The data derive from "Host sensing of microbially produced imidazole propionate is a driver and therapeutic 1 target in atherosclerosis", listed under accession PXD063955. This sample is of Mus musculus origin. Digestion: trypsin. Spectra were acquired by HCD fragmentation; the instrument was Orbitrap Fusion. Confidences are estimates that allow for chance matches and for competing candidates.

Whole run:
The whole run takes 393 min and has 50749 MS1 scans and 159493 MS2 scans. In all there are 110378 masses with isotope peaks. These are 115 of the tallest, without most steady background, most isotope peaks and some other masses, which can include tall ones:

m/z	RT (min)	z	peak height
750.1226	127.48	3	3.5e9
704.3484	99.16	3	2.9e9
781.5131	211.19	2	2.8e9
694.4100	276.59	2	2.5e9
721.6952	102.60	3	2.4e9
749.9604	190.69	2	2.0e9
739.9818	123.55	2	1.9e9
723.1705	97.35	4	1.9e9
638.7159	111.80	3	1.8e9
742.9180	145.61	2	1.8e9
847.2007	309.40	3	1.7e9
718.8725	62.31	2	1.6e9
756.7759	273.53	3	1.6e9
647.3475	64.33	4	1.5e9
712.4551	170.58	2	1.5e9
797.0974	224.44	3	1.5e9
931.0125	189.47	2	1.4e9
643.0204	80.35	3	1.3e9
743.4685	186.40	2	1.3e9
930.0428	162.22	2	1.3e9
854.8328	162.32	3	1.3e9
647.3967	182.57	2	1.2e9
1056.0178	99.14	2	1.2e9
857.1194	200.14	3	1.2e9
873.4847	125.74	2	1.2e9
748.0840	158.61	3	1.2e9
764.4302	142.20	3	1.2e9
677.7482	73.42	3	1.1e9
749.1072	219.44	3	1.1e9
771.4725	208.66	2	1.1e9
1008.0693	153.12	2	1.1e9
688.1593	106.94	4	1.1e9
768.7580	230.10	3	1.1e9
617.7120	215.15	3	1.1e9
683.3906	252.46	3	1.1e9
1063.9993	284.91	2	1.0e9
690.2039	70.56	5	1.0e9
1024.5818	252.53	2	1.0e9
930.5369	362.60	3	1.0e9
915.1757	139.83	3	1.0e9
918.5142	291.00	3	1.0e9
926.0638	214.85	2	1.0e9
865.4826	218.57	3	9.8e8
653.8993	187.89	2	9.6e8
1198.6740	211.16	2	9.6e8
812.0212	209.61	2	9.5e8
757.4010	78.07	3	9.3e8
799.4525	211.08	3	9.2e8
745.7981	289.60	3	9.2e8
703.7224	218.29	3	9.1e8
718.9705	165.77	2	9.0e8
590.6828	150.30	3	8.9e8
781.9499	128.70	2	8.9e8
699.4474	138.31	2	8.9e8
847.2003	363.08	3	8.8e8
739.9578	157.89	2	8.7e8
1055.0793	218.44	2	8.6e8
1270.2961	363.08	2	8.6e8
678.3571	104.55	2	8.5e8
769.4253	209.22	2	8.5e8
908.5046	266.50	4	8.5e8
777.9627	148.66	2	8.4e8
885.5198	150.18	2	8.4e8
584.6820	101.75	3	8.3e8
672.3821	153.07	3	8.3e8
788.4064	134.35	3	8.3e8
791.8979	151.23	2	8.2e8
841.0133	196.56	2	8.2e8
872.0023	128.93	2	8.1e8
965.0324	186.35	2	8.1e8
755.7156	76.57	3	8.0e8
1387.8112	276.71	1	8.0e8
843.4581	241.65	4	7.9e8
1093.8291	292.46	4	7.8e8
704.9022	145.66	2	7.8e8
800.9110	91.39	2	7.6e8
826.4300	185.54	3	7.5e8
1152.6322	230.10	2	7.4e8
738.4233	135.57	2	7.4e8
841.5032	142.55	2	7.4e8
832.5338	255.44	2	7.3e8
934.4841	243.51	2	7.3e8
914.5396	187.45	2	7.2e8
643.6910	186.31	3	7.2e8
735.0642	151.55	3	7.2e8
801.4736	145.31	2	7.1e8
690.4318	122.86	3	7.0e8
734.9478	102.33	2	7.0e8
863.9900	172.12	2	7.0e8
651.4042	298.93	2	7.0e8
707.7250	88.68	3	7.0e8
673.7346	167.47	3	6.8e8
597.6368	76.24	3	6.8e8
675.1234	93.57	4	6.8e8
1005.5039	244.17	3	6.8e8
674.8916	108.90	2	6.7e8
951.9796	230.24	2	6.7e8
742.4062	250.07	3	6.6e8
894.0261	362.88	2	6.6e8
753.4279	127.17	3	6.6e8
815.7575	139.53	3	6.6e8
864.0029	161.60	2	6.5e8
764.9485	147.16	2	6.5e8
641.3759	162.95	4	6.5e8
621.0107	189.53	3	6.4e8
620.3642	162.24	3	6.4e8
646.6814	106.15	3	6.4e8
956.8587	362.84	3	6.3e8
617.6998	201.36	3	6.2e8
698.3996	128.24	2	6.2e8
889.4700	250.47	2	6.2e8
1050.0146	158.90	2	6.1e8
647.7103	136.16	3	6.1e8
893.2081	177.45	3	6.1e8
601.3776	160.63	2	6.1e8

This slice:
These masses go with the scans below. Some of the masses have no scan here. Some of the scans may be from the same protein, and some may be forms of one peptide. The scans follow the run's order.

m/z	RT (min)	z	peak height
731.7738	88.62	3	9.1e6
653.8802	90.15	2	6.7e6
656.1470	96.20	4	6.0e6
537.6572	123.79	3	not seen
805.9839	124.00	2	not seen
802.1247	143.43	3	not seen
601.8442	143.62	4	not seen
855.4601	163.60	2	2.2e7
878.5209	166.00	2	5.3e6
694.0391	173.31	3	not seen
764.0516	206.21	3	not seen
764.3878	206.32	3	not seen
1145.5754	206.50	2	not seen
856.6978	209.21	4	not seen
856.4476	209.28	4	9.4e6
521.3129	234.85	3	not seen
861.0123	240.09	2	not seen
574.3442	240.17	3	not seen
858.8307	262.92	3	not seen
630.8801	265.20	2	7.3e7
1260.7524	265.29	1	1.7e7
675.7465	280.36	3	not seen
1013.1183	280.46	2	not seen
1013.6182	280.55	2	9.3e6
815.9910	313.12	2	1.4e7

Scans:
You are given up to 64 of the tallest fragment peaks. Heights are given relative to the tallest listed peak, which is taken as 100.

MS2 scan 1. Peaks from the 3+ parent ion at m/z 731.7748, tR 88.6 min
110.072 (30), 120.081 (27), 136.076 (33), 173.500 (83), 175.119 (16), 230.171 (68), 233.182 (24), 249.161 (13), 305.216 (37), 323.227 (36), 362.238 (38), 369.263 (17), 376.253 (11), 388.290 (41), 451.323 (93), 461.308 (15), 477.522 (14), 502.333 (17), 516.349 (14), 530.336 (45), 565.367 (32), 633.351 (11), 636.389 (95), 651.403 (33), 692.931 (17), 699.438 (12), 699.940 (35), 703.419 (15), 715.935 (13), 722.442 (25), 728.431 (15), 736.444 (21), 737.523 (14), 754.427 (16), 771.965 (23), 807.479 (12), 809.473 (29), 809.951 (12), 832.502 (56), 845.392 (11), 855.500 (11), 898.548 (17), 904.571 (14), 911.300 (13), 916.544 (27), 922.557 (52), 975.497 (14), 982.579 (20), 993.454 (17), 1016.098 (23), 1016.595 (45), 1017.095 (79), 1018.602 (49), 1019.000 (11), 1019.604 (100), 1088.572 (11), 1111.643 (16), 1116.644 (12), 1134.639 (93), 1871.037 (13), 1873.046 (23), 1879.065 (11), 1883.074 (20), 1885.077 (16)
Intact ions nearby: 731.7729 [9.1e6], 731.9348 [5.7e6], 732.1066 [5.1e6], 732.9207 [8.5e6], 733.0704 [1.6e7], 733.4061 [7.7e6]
Fragment ions: 305.216 (whole tag), 362.238 (b1+), 451.323 (y1+), 502.333 (a3+), 636.389 (b7++), 651.403 (y3+), 692.931 (b8++), 722.442 (y4+), 736.444 (b9++), 771.965 (b10++), 807.479 (b11++), 809.473 (y5+), 832.502 (y10++), 916.544 (y12++), 922.557 (y6+), 1134.639 (y8+)
Best hit: (+304.21)-GPAPK(+304.21)PDLSAAEK(+304.21) (99%)
Source protein: CD2-associated protein (Cd2ap, Q9JLQ0)

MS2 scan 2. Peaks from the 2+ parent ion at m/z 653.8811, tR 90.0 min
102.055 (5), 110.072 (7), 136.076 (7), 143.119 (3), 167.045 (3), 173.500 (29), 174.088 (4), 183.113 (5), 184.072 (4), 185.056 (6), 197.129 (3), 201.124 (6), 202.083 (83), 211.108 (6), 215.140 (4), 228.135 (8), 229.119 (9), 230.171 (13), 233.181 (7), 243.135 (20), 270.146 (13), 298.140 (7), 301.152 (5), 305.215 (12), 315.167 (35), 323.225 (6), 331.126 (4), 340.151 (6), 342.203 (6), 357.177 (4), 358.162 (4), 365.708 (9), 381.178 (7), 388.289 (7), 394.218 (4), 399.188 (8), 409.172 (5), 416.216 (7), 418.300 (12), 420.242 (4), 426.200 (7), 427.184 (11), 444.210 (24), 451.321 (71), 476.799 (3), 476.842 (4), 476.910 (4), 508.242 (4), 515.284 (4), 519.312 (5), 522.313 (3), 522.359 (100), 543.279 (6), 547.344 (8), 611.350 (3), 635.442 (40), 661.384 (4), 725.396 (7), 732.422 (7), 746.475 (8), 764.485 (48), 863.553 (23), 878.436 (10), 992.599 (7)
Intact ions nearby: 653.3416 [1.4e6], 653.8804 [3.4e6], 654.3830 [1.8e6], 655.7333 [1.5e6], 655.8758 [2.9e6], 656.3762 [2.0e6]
Fragment ions: 102.055 (imm. E), 174.088 (a2+), 184.072 (b2-H2O+), 185.056 (b2-NH3+), 201.124 (internal EV-CO), 202.083 (b2+), 211.108 (internal EV-H2O), 215.140 (internal LE-CO), 228.135 (internal NL), 229.119 (internal EV), 243.135 (internal LE), 298.140 (b3-NH3+), 305.215 (whole tag), 315.167 (b3+), 340.151 (internal EVE-H2O), 342.203 (internal LEV), 357.177 (internal NLE), 358.162 (internal EVE), 416.216 (a4+), 426.200 (b4-H2O+), 427.184 (b4-NH3+), 444.210 (b4+), 451.321 (y1+), 515.284 (a5+), 522.359 (y2+), 543.279 (b5+), 635.442 (y3+), 746.475 (y4-H2O+), 764.485 (y4+), 863.553 (y5+), 992.599 (y6+)
Best hit: SNLEVEIAK(+304.21) (99%)
Source protein: CD2-associated protein (Cd2ap, Q9JLQ0)

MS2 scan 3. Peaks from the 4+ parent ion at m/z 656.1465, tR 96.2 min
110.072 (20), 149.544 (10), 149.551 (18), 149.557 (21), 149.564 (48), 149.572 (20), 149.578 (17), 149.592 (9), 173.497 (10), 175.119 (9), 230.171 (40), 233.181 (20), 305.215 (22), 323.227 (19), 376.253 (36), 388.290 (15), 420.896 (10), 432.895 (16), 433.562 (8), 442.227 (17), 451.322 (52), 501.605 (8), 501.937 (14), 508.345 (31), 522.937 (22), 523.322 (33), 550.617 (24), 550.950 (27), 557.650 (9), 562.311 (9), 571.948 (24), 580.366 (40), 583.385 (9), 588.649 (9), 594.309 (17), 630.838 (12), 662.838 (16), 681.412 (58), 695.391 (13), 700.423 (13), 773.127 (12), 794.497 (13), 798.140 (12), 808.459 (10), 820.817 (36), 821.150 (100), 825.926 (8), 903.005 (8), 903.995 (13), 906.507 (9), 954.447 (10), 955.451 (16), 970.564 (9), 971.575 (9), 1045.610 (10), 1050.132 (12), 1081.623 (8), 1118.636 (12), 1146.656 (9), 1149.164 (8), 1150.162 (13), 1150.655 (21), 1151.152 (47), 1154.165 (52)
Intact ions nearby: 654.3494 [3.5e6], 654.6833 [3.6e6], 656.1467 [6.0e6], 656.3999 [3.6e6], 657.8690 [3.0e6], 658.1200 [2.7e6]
Fragment ions: 305.215 (whole tag), 376.253 (b1+), 451.322 (y1+), 523.322 (b2+), 580.366 (y2+), 583.385 (b5++), 681.412 (b10+++), 695.391 (y3+), 700.423 (y10+++), 1050.132 (y10++)
Best hit: (+304.21)-AFPLK(+304.21)AEEK(+304.21)DEK(+304.21) (99%)
Source protein: CD2-associated protein (Cd2ap, Q9JLQ0)

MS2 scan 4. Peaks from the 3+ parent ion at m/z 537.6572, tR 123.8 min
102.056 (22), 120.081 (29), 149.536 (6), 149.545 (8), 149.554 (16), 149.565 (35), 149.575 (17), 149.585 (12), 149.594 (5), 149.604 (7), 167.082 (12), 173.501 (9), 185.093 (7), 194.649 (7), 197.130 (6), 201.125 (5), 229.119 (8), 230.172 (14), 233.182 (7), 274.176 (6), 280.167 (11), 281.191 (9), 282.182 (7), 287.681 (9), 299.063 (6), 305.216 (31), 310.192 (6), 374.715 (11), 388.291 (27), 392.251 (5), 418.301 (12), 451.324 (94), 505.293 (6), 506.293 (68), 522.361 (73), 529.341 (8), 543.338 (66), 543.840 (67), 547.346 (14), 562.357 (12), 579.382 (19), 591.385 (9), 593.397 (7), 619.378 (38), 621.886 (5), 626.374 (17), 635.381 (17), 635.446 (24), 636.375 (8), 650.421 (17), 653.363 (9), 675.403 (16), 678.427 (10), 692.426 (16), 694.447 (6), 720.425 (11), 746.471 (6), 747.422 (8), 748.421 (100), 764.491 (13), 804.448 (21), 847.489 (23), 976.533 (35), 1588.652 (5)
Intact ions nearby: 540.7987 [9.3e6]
Against scan 2, the neutral mass is about 304.20 Da heavier. Recurring here: scan 2's y1+, y2+, y3+ and y4+. Shifted by that mass: that scan's b2+ to 506.293, b3+ to 619.378, b4+ to 748.421, b5+ to 847.489.
Fragment ions: 102.056 (imm. E), 305.216 (whole tag), 392.251 (b1+), 451.324 (y1+), 506.293 (b2+), 522.361 (y2+), 591.385 (a3+), 619.378 (b3+), 635.446 (y3+), 720.425 (a4+), 748.421 (b4+), 764.491 (y4+), 847.489 (b5+), 976.533 (b6+)
Best hit: (+304.21)-SNLEVEIAK(+304.21) (99%)
Source protein: CD2-associated protein (Cd2ap, Q9JLQ0)

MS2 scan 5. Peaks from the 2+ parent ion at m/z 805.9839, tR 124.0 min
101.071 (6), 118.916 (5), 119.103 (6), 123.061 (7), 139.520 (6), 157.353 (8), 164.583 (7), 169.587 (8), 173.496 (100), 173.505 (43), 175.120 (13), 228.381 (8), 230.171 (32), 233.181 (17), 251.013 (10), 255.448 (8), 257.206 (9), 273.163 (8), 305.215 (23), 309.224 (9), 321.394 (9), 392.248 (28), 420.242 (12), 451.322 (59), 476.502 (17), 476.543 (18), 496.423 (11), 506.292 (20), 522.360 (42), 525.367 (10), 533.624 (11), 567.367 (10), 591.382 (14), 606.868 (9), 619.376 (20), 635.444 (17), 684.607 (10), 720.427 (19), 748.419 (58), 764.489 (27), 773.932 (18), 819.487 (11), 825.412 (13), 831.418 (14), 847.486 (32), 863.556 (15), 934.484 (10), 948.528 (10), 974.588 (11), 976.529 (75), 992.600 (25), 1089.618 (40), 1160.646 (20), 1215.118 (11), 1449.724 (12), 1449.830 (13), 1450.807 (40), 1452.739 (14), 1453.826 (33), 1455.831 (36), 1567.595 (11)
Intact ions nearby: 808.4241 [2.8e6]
Same neutral mass as scan 4, at another charge and at about the same time. The peaks in common include scan 4's b3+, b4+, b5+, b6+, y1+, y2+, y3+ and y4+.
Fragment ions: 305.215 (whole tag), 392.248 (b1+), 451.322 (y1+), 506.292 (b2+), 522.360 (y2+), 591.382 (a3+), 619.376 (b3+), 635.444 (y3+), 720.427 (a4+), 748.419 (b4+), 764.489 (y4+), 847.486 (b5+), 863.556 (y5+), 974.588 (y6-H2O+), 976.529 (b6+), 992.600 (y6+), 1089.618 (b7+), 1160.646 (b8+)
Best hit: (+304.21)-SNLEVEIAK(+304.21) (99%)
Source protein: CD2-associated protein (Cd2ap, Q9JLQ0)

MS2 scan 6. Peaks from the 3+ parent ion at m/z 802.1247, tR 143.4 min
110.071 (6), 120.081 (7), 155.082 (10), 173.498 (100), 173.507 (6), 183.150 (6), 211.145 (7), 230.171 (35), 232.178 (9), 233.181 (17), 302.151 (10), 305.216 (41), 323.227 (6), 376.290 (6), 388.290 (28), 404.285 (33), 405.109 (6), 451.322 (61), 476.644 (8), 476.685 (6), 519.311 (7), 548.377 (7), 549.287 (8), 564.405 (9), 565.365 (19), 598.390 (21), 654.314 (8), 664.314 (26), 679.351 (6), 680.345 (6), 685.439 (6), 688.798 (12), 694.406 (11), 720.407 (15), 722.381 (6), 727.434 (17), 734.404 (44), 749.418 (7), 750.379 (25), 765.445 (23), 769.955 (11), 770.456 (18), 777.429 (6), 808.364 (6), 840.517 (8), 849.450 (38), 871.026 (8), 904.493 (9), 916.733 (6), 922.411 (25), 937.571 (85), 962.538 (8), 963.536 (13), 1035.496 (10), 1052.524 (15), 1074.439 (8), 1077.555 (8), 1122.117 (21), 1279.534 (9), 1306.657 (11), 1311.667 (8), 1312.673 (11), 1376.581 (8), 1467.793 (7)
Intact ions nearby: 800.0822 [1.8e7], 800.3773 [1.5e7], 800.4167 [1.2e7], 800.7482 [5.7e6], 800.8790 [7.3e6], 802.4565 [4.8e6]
Fragment ions: 120.081 (imm. F), 305.216 (whole tag), 451.322 (y1+), 549.287 (b2+), 598.390 (y2+), 664.314 (b3+), 685.439 (y6++), 727.434 (y3+), 734.404 (b8++), 808.364 (b5+), 840.517 (y4+), 871.026 (y10++), 922.411 (b6+), 937.571 (y5+), 1035.496 (b7+), 1467.793 (b8+)
Best hit: (+304.21)-EDDSGNLK(+304.21)PLEFK(+304.21) (99%)
Source protein: CD2-associated protein (Cd2ap, Q9JLQ0)

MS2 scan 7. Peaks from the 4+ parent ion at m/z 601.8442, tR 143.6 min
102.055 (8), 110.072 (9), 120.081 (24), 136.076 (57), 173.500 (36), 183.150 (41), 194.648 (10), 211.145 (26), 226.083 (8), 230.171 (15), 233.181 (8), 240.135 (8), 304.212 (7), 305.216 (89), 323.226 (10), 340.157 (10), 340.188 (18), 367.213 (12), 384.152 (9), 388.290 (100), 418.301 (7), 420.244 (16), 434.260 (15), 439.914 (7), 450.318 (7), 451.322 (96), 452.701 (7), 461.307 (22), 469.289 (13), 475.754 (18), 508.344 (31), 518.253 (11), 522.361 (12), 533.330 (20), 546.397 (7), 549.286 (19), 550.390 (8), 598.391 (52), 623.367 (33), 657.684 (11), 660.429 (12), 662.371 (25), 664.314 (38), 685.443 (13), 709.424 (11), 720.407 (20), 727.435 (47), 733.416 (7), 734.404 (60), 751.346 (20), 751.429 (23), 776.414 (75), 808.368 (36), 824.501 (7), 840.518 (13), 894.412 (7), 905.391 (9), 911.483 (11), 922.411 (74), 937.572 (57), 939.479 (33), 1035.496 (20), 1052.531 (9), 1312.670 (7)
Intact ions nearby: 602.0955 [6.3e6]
The same neutral mass as scan 6, at another charge and at about the same time. The peaks in common include scan 6's b7+, b8++, y1+, y2+, y3+, y4+, y5+ and y6++.
Fragment ions: 102.055 (imm. E), 120.081 (imm. F), 305.216 (whole tag), 340.188 (internal PLE), 434.260 (b1+), 451.322 (y1+), 469.289 (y5++), 549.286 (b2+), 598.391 (y2+), 664.314 (b3+), 685.443 (y6++), 709.424 (y3-H2O+), 727.435 (y3+), 734.404 (b8++), 751.346 (b4+), 808.368 (b5+), 840.518 (y4+), 894.412 (a6+), 905.391 (b6-NH3+), 922.411 (b6+), 937.572 (y5+), 1035.496 (b7+)
Best hit: (+304.21)-EDDSGNLK(+304.21)PLEFK(+304.21) (99%)
Source protein: CD2-associated protein (Cd2ap, Q9JLQ0)

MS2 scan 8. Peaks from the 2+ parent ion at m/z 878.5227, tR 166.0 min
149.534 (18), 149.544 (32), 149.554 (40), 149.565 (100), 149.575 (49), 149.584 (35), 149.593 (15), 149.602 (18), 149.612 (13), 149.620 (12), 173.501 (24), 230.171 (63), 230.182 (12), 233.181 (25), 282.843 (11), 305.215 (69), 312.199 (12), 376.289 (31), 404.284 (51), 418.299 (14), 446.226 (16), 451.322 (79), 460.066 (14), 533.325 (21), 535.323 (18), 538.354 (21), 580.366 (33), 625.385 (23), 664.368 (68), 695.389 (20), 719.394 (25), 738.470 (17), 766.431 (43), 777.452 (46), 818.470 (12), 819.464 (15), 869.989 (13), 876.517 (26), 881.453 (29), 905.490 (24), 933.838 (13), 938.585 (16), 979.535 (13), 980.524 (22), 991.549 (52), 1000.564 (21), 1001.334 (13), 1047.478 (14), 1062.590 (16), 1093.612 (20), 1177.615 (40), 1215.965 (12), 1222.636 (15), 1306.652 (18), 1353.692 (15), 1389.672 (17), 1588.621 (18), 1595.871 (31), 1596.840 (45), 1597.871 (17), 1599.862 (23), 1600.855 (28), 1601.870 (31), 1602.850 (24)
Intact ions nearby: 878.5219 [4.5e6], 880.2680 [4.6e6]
Fragment ions: 305.215 (whole tag), 418.299 (b1+), 451.322 (y1+), 533.325 (b2+), 538.354 (y2+), 625.385 (y3+), 719.394 (b4+), 738.470 (y4+), 905.490 (b6+), 938.585 (y6+), 1000.564 (b7-H2O+)
Best hit: (+304.21)-IN(+0.98)GEVSIISSK(+304.21) (99%)
Source protein: CD2-associated protein (Cd2ap, Q9JLQ0)

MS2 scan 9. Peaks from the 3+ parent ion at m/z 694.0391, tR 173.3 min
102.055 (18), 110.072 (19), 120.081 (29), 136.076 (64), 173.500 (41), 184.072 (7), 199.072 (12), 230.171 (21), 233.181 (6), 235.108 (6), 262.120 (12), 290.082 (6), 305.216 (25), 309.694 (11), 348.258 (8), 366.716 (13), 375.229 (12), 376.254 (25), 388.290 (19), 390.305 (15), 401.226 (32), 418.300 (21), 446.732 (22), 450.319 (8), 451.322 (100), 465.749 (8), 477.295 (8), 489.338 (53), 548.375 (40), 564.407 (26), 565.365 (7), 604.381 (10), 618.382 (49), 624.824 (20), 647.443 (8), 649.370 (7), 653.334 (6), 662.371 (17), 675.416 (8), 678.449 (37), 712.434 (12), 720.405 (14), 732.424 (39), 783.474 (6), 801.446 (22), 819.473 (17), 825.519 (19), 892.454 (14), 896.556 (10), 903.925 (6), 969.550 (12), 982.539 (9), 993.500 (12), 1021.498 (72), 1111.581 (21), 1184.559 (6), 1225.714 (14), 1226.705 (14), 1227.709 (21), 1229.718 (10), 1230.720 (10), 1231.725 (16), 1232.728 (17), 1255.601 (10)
Fragment ions: 102.055 (imm. E), 120.081 (imm. F), 136.076 (imm. Y), 235.108 (internal YA), 262.120 (internal FN), 290.082 (internal C(+57.02)E), 305.216 (whole tag), 348.258 (a1+), 376.254 (b1+), 451.322 (y1+), 489.338 (b2+), 564.407 (y2+), 618.382 (b3+), 678.449 (y3+), 732.424 (b4+), 825.519 (y4+), 892.454 (b5+), 896.556 (y5+), 993.500 (a6+), 1021.498 (b6+), 1184.559 (b7+), 1255.601 (b8+)
Best hit: (+304.21)-AIENC(+57.02)EYAFNLK(+304.21) (99%)
Source protein: Mothers against decapentaplegic homolog 2 (Smad2, Q62432)

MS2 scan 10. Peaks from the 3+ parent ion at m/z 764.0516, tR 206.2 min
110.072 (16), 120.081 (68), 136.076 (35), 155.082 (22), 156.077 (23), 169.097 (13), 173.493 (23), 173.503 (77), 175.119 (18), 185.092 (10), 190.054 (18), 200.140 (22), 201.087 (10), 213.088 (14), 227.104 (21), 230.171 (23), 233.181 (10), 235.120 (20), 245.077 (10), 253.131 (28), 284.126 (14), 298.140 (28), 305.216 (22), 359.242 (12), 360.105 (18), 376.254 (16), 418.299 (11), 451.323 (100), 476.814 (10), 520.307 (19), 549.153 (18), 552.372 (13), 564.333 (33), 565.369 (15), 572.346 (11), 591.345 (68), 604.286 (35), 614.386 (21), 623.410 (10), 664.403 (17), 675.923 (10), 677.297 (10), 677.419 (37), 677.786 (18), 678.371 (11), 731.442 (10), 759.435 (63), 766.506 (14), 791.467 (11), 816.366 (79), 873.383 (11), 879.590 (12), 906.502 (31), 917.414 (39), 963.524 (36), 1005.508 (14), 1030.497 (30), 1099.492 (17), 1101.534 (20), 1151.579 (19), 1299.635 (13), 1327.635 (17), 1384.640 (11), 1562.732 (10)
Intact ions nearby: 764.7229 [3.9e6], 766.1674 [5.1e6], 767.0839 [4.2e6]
Fragment ions: 120.081 (imm. F), 175.119 (y1+), 284.126 (internal GPE), 298.140 (internal PEA), 305.216 (whole tag), 376.254 (b1+), 520.307 (b3+), 591.345 (b4+), 604.286 (y4+), 731.442 (a6+), 759.435 (b6+), 816.366 (y6+), 906.502 (b7+), 917.414 (y7+), 963.524 (b8+), 1030.497 (y8+), 1101.534 (y9+), 1327.635 (y11+)
Best hit: (+304.21)-AGSAPAFGPEALTPDWENR (99%)
Source protein: Proteasome subunit beta type-6 (Psmb6, Q60692)

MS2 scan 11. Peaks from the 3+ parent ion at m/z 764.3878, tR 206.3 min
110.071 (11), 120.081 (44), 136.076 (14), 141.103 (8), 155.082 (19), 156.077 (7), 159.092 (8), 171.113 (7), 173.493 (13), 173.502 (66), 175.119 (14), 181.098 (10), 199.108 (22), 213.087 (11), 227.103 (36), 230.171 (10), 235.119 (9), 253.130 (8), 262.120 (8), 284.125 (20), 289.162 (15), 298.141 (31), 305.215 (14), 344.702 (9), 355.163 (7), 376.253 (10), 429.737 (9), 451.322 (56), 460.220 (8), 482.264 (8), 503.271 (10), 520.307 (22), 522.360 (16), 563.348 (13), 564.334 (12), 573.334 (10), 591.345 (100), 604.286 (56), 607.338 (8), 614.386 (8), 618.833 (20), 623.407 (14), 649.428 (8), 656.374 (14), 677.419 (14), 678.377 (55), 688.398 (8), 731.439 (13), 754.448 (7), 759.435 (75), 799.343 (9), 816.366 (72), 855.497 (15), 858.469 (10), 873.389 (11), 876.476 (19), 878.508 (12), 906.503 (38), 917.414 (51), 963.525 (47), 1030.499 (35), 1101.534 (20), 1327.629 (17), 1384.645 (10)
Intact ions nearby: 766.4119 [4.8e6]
Fragment ions: 120.081 (imm. F), 155.082 (internal GP), 159.092 (imm. W), 171.113 (internal TP-CO), 175.119 (y1+), 181.098 (internal TP-H2O), 199.108 (internal TP), 213.087 (internal PD), 227.103 (internal PE), 284.125 (internal GPE), 289.162 (y2+), 298.141 (internal PEA), 305.215 (whole tag), 355.163 (internal GPEA), 376.253 (b1+), 520.307 (b3+), 563.348 (a4+), 573.334 (b4-H2O+), 591.345 (b4+), 604.286 (y4+), 688.398 (b5+), 731.439 (a6+), 759.435 (b6+), 799.343 (y6-NH3+), 816.366 (y6+), 878.508 (a7+), 906.503 (b7+), 917.414 (y7+), 963.525 (b8+), 1030.499 (y8+), 1101.534 (y9+), 1327.629 (y11+), 1384.645 (y12+)
Best hit: (+304.21)-AGSAPAFGPEALTPDWENR via the M+1 peak (99%)
Source protein: Proteasome subunit beta type-6 (Psmb6, Q60692)

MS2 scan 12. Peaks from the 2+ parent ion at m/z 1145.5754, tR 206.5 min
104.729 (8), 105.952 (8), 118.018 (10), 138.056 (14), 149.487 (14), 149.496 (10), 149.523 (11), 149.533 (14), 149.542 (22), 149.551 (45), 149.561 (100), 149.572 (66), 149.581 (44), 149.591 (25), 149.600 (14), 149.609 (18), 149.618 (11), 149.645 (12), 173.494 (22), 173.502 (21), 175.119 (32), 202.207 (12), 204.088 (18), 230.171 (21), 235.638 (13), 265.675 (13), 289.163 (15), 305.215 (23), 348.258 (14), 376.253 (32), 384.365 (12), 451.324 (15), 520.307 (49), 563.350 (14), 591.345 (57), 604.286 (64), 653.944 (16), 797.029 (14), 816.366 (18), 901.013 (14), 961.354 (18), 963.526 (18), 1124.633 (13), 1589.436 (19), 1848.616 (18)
The same neutral mass as scan 10, at another charge and at about the same time. The peaks in common include that scan's b1+, b3+, b4+, b8+, y1+, y4+ and y6+.
Fragment ions: 175.119 (y1+), 289.163 (y2+), 305.215 (whole tag), 348.258 (a1+), 376.253 (b1+), 520.307 (b3+), 563.350 (a4+), 591.345 (b4+), 604.286 (y4+), 816.366 (y6+), 963.526 (b8+)
Best hit: (+304.21)-AGSAPAFGPEALTPDWENR (90%)
Source protein: Proteasome subunit beta type-6 (Psmb6, Q60692)

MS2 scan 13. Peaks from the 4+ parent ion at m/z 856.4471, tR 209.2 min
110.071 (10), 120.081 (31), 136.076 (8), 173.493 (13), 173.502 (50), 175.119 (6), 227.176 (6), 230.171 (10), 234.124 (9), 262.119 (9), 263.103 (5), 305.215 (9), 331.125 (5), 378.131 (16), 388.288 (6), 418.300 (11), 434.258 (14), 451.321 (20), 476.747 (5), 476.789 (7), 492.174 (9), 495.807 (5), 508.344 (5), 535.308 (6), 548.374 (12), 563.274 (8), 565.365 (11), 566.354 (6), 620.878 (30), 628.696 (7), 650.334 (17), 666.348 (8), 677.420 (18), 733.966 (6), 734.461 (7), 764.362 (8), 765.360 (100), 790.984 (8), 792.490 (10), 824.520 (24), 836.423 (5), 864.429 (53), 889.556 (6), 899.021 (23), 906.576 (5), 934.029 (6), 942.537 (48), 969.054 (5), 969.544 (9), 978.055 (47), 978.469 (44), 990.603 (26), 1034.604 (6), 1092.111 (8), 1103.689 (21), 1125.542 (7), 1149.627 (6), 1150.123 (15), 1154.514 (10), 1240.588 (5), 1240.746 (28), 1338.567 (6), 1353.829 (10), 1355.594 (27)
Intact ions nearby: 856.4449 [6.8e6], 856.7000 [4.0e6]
Fragment ions: 110.071 (imm. H), 120.081 (imm. F), 227.176 (internal LL), 234.124 (internal NF-CO), 262.119 (internal NF), 263.103 (internal FD), 305.215 (whole tag), 331.125 (internal SEN), 378.131 (internal FDD), 434.258 (b1+), 451.321 (y1+), 492.174 (internal NFDD), 495.807 (y6++), 535.308 (b2+), 548.374 (y2+), 620.878 (y8++), 628.696 (y14+++), 650.334 (b3+), 677.420 (y9++), 733.966 (y10++), 734.461 (y10++ iso1), 765.360 (b4+), 790.984 (y11++), 864.429 (b5+), 889.556 (y5+), 899.021 (y13++), 934.029 (y14-NH3++), 942.537 (y14++), 969.054 (y15-H2O++), 969.544 (y15-NH3++), 978.055 (y15++), 978.469 (b6+), 990.603 (y6+), 1034.604 (y16++), 1092.111 (y17++), 1103.689 (y7+), 1125.542 (b7+), 1149.627 (y18++), 1150.123 (y18++ iso1), 1240.746 (y8+), 1338.567 (b9-NH3+), 1353.829 (y9+), 1355.594 (b9+)
Best hit: (+304.21)-ETDDVNFDDIASSENLLHLTANRPK(+304.21) (99%)
Source protein: CD2-associated protein (Cd2ap, Q9JLQ0)

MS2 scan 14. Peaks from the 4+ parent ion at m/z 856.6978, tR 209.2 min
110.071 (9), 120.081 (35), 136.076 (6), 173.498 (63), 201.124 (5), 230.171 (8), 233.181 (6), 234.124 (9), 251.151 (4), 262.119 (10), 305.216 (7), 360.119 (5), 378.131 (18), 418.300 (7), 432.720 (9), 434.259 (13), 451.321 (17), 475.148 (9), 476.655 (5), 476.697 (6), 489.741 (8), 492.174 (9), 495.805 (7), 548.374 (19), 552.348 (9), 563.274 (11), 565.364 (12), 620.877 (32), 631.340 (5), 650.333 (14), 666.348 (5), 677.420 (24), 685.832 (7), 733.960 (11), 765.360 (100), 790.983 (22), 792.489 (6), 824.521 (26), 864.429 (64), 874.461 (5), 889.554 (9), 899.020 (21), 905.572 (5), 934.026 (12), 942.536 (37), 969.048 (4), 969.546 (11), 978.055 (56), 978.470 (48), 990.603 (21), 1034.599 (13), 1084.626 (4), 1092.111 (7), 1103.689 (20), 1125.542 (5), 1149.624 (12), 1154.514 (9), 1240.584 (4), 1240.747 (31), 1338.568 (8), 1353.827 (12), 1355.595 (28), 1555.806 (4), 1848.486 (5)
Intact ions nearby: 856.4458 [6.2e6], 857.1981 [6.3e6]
Fragment ions: 110.071 (imm. H), 120.081 (imm. F), 234.124 (internal NF-CO), 251.151 (internal LH), 262.119 (internal NF), 305.216 (whole tag), 378.131 (internal FDD), 434.259 (b1+), 451.321 (y1+), 492.174 (internal NFDD), 495.805 (y6++), 548.374 (y2+), 552.348 (y7++), 620.877 (y8++), 650.333 (b3+), 677.420 (y9++), 733.960 (y10++), 765.360 (b4+), 790.983 (y11++), 864.429 (b5+), 889.554 (y5+), 899.020 (y13++), 934.026 (y14-NH3++), 942.536 (y14++), 969.048 (y15-H2O++), 969.546 (y15-NH3++), 978.055 (y15++), 978.470 (b6+), 990.603 (y6+), 1034.599 (y16++), 1092.111 (y17++), 1103.689 (y7+), 1125.542 (b7+), 1149.624 (y18++), 1240.747 (y8+), 1338.568 (b9-NH3+), 1353.827 (y9+), 1355.595 (b9+)
Best hit: (+304.21)-ETDDVNFDDIASSENLLHLTANRPK(+304.21) via the M+1 peak (99%)
Source protein: CD2-associated protein (Cd2ap, Q9JLQ0)

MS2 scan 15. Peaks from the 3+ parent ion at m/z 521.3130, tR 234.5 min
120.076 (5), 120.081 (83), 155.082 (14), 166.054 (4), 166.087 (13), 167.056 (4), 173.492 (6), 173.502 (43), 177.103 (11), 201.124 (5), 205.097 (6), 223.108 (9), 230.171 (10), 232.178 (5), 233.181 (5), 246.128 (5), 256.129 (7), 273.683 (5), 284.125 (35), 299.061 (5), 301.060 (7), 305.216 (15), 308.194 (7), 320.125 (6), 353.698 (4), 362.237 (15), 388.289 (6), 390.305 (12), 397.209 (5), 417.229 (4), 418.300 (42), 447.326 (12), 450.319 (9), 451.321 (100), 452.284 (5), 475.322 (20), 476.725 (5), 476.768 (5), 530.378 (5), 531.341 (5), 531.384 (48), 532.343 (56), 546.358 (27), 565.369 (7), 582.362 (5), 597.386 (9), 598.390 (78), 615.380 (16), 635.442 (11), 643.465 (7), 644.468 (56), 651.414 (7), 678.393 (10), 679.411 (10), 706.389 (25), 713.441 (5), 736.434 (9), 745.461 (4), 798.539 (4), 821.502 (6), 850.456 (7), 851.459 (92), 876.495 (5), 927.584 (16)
Fragment ions: 120.081 (imm. F), 177.103 (internal GF-CO), 205.097 (internal GF), 305.216 (whole tag), 320.125 (internal FGD), 362.237 (b1+), 447.326 (a2+), 451.321 (y1+), 475.322 (b2+), 532.343 (b3+), 598.390 (y2+), 651.414 (a4+), 679.411 (b4+), 736.434 (b5+), 851.459 (b6+)
Best hit: (+304.21)-GIGFGDIFK(+304.21) (99%)
Source protein: CD2-associated protein (Cd2ap, Q9JLQ0)

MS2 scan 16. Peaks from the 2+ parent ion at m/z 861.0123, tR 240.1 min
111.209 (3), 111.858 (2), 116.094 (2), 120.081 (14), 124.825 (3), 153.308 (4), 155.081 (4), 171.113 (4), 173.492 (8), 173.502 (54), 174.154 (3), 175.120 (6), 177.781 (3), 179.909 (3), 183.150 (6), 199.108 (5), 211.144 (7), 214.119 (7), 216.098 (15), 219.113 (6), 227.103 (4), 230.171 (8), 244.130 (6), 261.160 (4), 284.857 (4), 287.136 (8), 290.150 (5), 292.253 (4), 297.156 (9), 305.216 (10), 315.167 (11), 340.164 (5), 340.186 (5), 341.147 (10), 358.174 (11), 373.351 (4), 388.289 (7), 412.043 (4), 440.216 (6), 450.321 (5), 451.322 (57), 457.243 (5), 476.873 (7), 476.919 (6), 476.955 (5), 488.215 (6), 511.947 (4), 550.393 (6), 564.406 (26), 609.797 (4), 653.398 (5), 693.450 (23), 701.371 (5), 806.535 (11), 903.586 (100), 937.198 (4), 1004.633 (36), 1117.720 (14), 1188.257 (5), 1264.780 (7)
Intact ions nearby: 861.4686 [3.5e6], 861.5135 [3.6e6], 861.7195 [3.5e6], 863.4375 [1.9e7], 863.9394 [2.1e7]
Fragment ions: 120.081 (imm. F), 171.113 (internal TP-CO), 183.150 (internal PL-CO), 199.108 (internal TP), 211.144 (internal PL), 214.119 (b2+), 216.098 (internal NT), 219.113 (internal AF), 244.130 (internal TAA), 261.160 (internal FL), 287.136 (internal NTA), 290.150 (internal AAF), 297.156 (b3-H2O+), 305.216 (whole tag), 315.167 (b3+), 340.186 (internal PLE), 358.174 (internal NTAA), 440.216 (b5-NH3+), 451.322 (y1+), 457.243 (b5+), 564.406 (y2+), 693.450 (y3+), 806.535 (y4+), 903.586 (y5+), 1004.633 (y6+), 1117.720 (y7+), 1264.780 (y8+)
Best hit: VNTAAFLTPLELK(+304.21) (99%)
Source protein: CD2-associated protein (Cd2ap, Q9JLQ0)

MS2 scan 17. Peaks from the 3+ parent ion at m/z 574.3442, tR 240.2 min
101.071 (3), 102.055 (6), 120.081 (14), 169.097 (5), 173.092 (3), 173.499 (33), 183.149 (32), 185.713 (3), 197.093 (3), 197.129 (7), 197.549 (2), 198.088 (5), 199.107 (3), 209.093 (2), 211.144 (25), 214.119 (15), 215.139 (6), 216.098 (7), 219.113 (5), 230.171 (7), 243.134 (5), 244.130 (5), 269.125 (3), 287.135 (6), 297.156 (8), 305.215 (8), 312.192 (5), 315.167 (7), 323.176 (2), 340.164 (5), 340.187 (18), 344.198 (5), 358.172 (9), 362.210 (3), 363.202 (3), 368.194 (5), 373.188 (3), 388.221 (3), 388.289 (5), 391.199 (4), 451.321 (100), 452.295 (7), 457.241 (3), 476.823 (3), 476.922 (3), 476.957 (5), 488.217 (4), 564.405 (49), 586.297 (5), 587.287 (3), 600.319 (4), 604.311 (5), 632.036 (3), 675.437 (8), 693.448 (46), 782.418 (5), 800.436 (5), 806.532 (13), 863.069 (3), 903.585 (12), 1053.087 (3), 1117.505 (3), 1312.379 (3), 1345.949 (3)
Same neutral mass as scan 16, in a different charge state and at about the same time. Recurring here: scan 16's b2+, b3+, b5+, y1+, y2+, y3+, y4+ and y5+.
Fragment ions: 102.055 (imm. E), 120.081 (imm. F), 173.092 (internal TA), 183.149 (internal PL-CO), 197.093 (b2-NH3+), 197.129 (internal LT-H2O), 198.088 (internal NT-H2O), 199.107 (internal TP), 211.144 (internal PL), 214.119 (b2+), 215.139 (internal LT), 216.098 (internal NT), 219.113 (internal AF), 243.134 (internal LE), 244.130 (internal TAA), 269.125 (internal NTA-H2O), 287.135 (internal NTA), 297.156 (b3-H2O+), 305.215 (whole tag), 312.192 (internal LTP), 315.167 (b3+), 340.187 (internal PLE), 344.198 (internal FLT-H2O), 358.172 (internal NTAA), 362.210 (internal FLT), 368.194 (b4-H2O+), 391.199 (internal TAAF), 451.321 (y1+), 452.295 (y5++), 457.241 (b5+), 564.405 (y2+), 586.297 (b6-H2O+), 587.287 (b6-NH3+), 604.311 (b6+), 675.437 (y3-H2O+), 693.448 (y3+), 800.436 (b8-H2O+), 806.532 (y4+), 903.585 (y5+)
Best hit: VNTAAFLTPLELK(+304.21) (99%)
Source protein: CD2-associated protein (Cd2ap, Q9JLQ0)

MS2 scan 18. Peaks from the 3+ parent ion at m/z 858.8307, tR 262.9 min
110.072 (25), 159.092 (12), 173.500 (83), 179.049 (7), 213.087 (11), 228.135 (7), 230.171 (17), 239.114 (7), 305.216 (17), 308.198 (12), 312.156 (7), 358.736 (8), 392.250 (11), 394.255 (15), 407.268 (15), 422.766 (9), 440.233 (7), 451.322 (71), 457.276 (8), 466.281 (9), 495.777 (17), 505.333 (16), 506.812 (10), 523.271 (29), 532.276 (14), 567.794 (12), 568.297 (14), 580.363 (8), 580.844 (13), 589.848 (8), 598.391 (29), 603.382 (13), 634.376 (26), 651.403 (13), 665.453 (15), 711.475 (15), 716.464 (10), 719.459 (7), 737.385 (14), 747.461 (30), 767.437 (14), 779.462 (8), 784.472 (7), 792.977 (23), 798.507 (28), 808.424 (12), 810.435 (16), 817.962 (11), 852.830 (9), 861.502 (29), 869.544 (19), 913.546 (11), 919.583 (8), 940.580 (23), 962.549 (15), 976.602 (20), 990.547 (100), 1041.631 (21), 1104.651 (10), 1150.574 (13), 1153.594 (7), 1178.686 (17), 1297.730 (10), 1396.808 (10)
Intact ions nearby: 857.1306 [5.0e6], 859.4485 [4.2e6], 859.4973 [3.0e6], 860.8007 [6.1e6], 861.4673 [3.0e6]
Fragment ions: 110.072 (imm. H), 228.135 (internal LN), 239.114 (internal HT), 305.216 (whole tag), 308.198 (internal PPL), 392.250 (b1+), 407.268 (internal PPLV), 451.322 (y1+), 505.333 (b2+), 580.844 (y8-H2O++), 589.848 (y8++), 598.391 (y2+), 634.376 (b3+), 711.475 (y3+), 747.461 (b4+), 767.437 (b11++), 784.472 (y12-NH3++), 792.977 (y12++), 798.507 (y4+), 817.962 (b12++), 852.830 (precursor-H2O+++), 861.502 (b5+), 869.544 (y5+), 940.580 (y6+), 962.549 (y15-NH3++), 990.547 (b6+), 1041.631 (y7+), 1178.686 (y8+), 1297.730 (b9+), 1396.808 (b10+)
Best hit: (+304.21)-SIELNEPPLVHTAASLFK(+304.21) (99%)
Source protein: Proteasome subunit beta type-6 (Psmb6, Q60692)

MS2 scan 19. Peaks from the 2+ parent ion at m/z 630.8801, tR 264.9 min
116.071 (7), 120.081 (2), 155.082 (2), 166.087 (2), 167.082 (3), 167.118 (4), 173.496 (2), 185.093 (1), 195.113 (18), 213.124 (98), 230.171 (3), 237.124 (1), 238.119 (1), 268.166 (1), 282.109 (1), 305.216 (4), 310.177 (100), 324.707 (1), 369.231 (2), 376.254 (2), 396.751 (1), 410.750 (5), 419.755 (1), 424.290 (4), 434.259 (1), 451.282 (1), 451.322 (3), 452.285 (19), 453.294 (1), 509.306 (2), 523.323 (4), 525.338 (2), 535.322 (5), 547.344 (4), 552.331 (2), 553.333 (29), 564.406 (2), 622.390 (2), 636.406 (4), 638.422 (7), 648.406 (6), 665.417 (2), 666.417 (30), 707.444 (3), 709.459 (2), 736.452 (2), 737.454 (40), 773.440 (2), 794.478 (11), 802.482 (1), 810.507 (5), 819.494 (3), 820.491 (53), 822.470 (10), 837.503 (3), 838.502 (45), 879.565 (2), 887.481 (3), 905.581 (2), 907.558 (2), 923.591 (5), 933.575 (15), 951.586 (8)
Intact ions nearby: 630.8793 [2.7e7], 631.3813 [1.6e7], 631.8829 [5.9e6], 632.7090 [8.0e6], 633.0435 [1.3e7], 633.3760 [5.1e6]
Fragment ions: 116.071 (y1+), 120.081 (imm. F), 195.113 (y2-H2O+), 213.124 (y2+), 305.216 (whole tag), 310.177 (y3+), 424.290 (a1+), 452.285 (b1+), 525.338 (a2+), 535.322 (b2-H2O+), 553.333 (b2+), 638.422 (a3+), 648.406 (b3-H2O+), 666.417 (b3+), 709.459 (a4+), 737.454 (b4+), 810.507 (a5+), 820.491 (b5-H2O+), 838.502 (b5+), 923.591 (a6+), 933.575 (b6-H2O+), 951.586 (b6+)
Best hit: (+304.21)-FTIATLPPP (99%)
Source protein: Proteasome subunit beta type-6 (Psmb6, Q60692)

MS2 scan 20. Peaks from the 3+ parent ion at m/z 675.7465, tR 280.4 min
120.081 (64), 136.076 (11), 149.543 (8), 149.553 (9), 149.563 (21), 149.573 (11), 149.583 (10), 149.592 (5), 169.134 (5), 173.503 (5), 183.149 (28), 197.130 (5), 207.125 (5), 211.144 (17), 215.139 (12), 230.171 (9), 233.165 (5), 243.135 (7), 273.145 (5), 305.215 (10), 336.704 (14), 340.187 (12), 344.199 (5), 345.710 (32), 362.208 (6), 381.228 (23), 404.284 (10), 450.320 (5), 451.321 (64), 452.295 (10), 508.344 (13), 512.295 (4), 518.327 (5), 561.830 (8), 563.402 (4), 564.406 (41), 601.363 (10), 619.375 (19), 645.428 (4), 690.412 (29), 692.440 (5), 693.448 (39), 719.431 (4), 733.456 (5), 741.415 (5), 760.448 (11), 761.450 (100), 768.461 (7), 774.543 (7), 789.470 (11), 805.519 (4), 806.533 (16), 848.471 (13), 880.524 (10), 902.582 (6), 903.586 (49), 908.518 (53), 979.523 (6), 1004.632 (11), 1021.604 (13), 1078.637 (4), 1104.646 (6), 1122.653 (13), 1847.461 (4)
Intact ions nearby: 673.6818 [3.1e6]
Relative to scan 17, this peptide measures about 304.21 Da heavier. The peaks in common include that scan's y1+, y2+, y3+, y4+, y5+ and y5++. Shifted by that mass: that scan's b2+ to 518.327, b3+ to 619.375, b5+ to 761.450, b6+ to 908.518.
Fragment ions: 120.081 (imm. F), 183.149 (internal PL-CO), 197.130 (internal LT-H2O), 211.144 (internal PL), 215.139 (internal LT), 243.135 (internal LE), 305.215 (whole tag), 340.187 (internal PLE), 344.199 (internal FLT-H2O), 362.208 (internal FLT), 404.284 (b1+), 451.321 (y1+), 452.295 (y5++), 518.327 (b2+), 564.406 (y2+), 601.363 (b3-H2O+), 619.375 (b3+), 690.412 (b4+), 693.448 (y3+), 733.456 (a5+), 761.450 (b5+), 806.533 (y4+), 880.524 (a6+), 903.586 (y5+), 908.518 (b6+), 1004.632 (y6+), 1021.604 (b7+), 1104.646 (b8-H2O+), 1122.653 (b8+)
Best hit: (+304.21)-VNTAAFLTPLELK(+304.21) (99%)
Source protein: CD2-associated protein (Cd2ap, Q9JLQ0)

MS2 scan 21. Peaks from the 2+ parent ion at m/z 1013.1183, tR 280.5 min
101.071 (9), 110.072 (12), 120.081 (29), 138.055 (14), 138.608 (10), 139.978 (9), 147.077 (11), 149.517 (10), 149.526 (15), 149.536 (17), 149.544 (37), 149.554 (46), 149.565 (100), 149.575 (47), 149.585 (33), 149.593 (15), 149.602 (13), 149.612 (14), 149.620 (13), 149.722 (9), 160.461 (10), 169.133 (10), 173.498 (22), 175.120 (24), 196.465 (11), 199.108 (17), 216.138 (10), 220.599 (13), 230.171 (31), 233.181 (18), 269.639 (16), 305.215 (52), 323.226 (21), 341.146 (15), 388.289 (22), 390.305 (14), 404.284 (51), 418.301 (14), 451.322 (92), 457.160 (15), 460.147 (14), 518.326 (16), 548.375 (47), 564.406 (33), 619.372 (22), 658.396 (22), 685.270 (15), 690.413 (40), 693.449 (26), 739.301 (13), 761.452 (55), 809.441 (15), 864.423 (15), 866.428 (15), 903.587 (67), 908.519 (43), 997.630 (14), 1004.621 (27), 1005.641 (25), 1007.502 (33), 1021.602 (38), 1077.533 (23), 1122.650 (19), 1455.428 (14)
Same neutral mass as scan 20, in a different charge state and at about the same time. The peaks in common include that scan's b5+, b6+, b7+, b8+, y1+, y2+, y3+ and y5+.
Fragment ions: 120.081 (imm. F), 305.215 (whole tag), 404.284 (b1+), 451.322 (y1+), 518.326 (b2+), 564.406 (y2+), 619.372 (b3+), 690.413 (b4+), 693.449 (y3+), 761.452 (b5+), 903.587 (y5+), 908.519 (b6+), 1021.602 (b7+), 1122.650 (b8+)
Best hit: (+304.21)-VNTAAFLTPLELK(+304.21) (99%)
Source protein: CD2-associated protein (Cd2ap, Q9JLQ0)

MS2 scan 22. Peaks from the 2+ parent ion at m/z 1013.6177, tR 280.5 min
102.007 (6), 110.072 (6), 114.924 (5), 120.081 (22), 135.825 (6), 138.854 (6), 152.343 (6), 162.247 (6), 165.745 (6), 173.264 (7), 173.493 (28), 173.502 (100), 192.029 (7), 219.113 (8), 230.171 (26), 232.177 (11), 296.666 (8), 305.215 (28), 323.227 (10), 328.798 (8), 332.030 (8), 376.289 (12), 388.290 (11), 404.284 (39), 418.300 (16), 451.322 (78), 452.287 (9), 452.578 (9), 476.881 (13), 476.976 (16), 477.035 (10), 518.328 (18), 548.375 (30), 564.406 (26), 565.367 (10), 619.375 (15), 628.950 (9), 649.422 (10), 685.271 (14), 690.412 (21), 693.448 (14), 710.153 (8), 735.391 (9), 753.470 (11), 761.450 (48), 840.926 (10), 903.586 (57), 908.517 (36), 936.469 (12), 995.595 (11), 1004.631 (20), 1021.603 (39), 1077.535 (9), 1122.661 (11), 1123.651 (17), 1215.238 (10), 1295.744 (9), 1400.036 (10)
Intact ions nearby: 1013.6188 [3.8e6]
Fragment ions: 120.081 (imm. F), 219.113 (internal AF), 305.215 (whole tag), 376.289 (a1+), 404.284 (b1+), 451.322 (y1+), 518.328 (b2+), 564.406 (y2+), 619.375 (b3+), 690.412 (b4+), 693.448 (y3+), 761.450 (b5+), 903.586 (y5+), 908.517 (b6+), 1004.631 (y6+), 1021.603 (b7+), 1122.661 (b8+)
Best hit: (+304.21)-VNTAAFLTPLELK(+304.21) via the M+1 peak (99%)
Source protein: CD2-associated protein (Cd2ap, Q9JLQ0)

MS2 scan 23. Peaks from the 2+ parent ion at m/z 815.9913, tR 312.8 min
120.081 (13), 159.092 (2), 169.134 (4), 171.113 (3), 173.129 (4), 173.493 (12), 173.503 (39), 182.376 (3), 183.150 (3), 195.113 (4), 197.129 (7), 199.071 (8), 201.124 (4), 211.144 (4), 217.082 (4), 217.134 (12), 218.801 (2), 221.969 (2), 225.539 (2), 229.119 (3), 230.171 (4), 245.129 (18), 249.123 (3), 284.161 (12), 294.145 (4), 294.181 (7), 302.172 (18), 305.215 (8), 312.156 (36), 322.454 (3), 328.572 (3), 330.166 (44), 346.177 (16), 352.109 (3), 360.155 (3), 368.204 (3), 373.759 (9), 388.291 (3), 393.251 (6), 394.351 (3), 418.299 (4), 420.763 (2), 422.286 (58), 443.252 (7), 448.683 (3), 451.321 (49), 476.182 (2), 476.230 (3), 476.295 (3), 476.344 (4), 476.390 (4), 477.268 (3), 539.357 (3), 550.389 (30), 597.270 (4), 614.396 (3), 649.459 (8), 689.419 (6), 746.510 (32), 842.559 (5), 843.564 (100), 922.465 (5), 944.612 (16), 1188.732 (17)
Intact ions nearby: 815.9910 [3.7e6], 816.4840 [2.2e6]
Fragment ions: 120.081 (imm. F), 169.134 (internal PV-CO), 173.129 (internal SI-CO), 183.150 (internal LP-CO), 195.113 (internal PP), 197.129 (internal PV), 199.071 (b2-H2O+), 201.124 (internal SI), 211.144 (internal LP), 217.082 (b2+), 217.134 (internal PF-CO), 245.129 (internal PF), 249.123 (internal FT), 294.181 (internal PPV), 302.172 (a3+), 305.215 (whole tag), 312.156 (b3-H2O+), 330.166 (b3+), 346.177 (internal PFT), 393.251 (internal PPVV), 443.252 (b4+), 451.321 (y1+), 550.389 (y2+), 649.459 (y3+), 746.510 (y4+), 843.564 (y5+), 944.612 (y6+), 1188.732 (y8+)
Best hit: (+42.01)-SSILPFTPPVVK(+304.21) (99%)
Source protein: Mothers against decapentaplegic homolog 2 (Smad2, Q62432)

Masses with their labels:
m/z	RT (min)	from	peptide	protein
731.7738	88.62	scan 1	(+304.21)-GPAPK(+304.21)PDLSAAEK(+304.21)	Cd2ap
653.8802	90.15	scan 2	SNLEVEIAK(+304.21)	Cd2ap
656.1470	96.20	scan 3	(+304.21)-AFPLK(+304.21)AEEK(+304.21)DEK(+304.21)	Cd2ap
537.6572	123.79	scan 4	(+304.21)-SNLEVEIAK(+304.21)	Cd2ap
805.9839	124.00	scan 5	(+304.21)-SNLEVEIAK(+304.21)	Cd2ap
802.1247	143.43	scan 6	(+304.21)-EDDSGNLK(+304.21)PLEFK(+304.21)	Cd2ap
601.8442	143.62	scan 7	(+304.21)-EDDSGNLK(+304.21)PLEFK(+304.21)	Cd2ap
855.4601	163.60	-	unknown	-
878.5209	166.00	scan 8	(+304.21)-IN(+0.98)GEVSIISSK(+304.21)	Cd2ap
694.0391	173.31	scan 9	(+304.21)-AIENC(+57.02)EYAFNLK(+304.21)	Smad2
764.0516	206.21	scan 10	(+304.21)-AGSAPAFGPEALTPDWENR	Psmb6
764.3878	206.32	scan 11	(+304.21)-AGSAPAFGPEALTPDWENR via the M+1 peak	Psmb6
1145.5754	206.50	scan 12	(+304.21)-AGSAPAFGPEALTPDWENR	Psmb6
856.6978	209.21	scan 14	(+304.21)-ETDDVNFDDIASSENLLHLTANRPK(+304.21) via the M+1 peak	Cd2ap
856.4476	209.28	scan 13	(+304.21)-ETDDVNFDDIASSENLLHLTANRPK(+304.21)	Cd2ap
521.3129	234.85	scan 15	(+304.21)-GIGFGDIFK(+304.21)	Cd2ap
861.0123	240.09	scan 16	VNTAAFLTPLELK(+304.21)	Cd2ap
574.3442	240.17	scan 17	VNTAAFLTPLELK(+304.21)	Cd2ap
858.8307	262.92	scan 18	(+304.21)-SIELNEPPLVHTAASLFK(+304.21)	Psmb6
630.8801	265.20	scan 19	(+304.21)-FTIATLPPP	Psmb6
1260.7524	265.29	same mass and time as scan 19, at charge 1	(+304.21)-FTIATLPPP	Psmb6
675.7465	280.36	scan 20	(+304.21)-VNTAAFLTPLELK(+304.21)	Cd2ap
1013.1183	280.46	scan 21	(+304.21)-VNTAAFLTPLELK(+304.21)	Cd2ap
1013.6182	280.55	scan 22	(+304.21)-VNTAAFLTPLELK(+304.21) via the M+1 peak	Cd2ap
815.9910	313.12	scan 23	(+42.01)-SSILPFTPPVVK(+304.21)	Smad2

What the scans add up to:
- Scans 1, 2, 3, 4, 5, 6, 7, 8, 13, 14, 15, 16, 17, 20, 21 and 22: 8 peptides of CD2-associated protein (Cd2ap, Q9JLQ0). These scans cover residues 213-221, 347-359, 361-372, 426-436, 471-495, 524-536, 556-568 and 621-629 of its 637 residues.
- Scans 9 and 23: 2 peptides of Mothers against decapentaplegic homolog 2 (Smad2, Q62432). These scans cover residues 2-13 and 145-156 of its 467 residues.
- Scans 10, 11, 12, 18 and 19: 3 peptides of Proteasome subunit beta type-6 (Psmb6, Q60692). These scans cover residues 10-28, 100-117 and 230-238 of its 238 residues.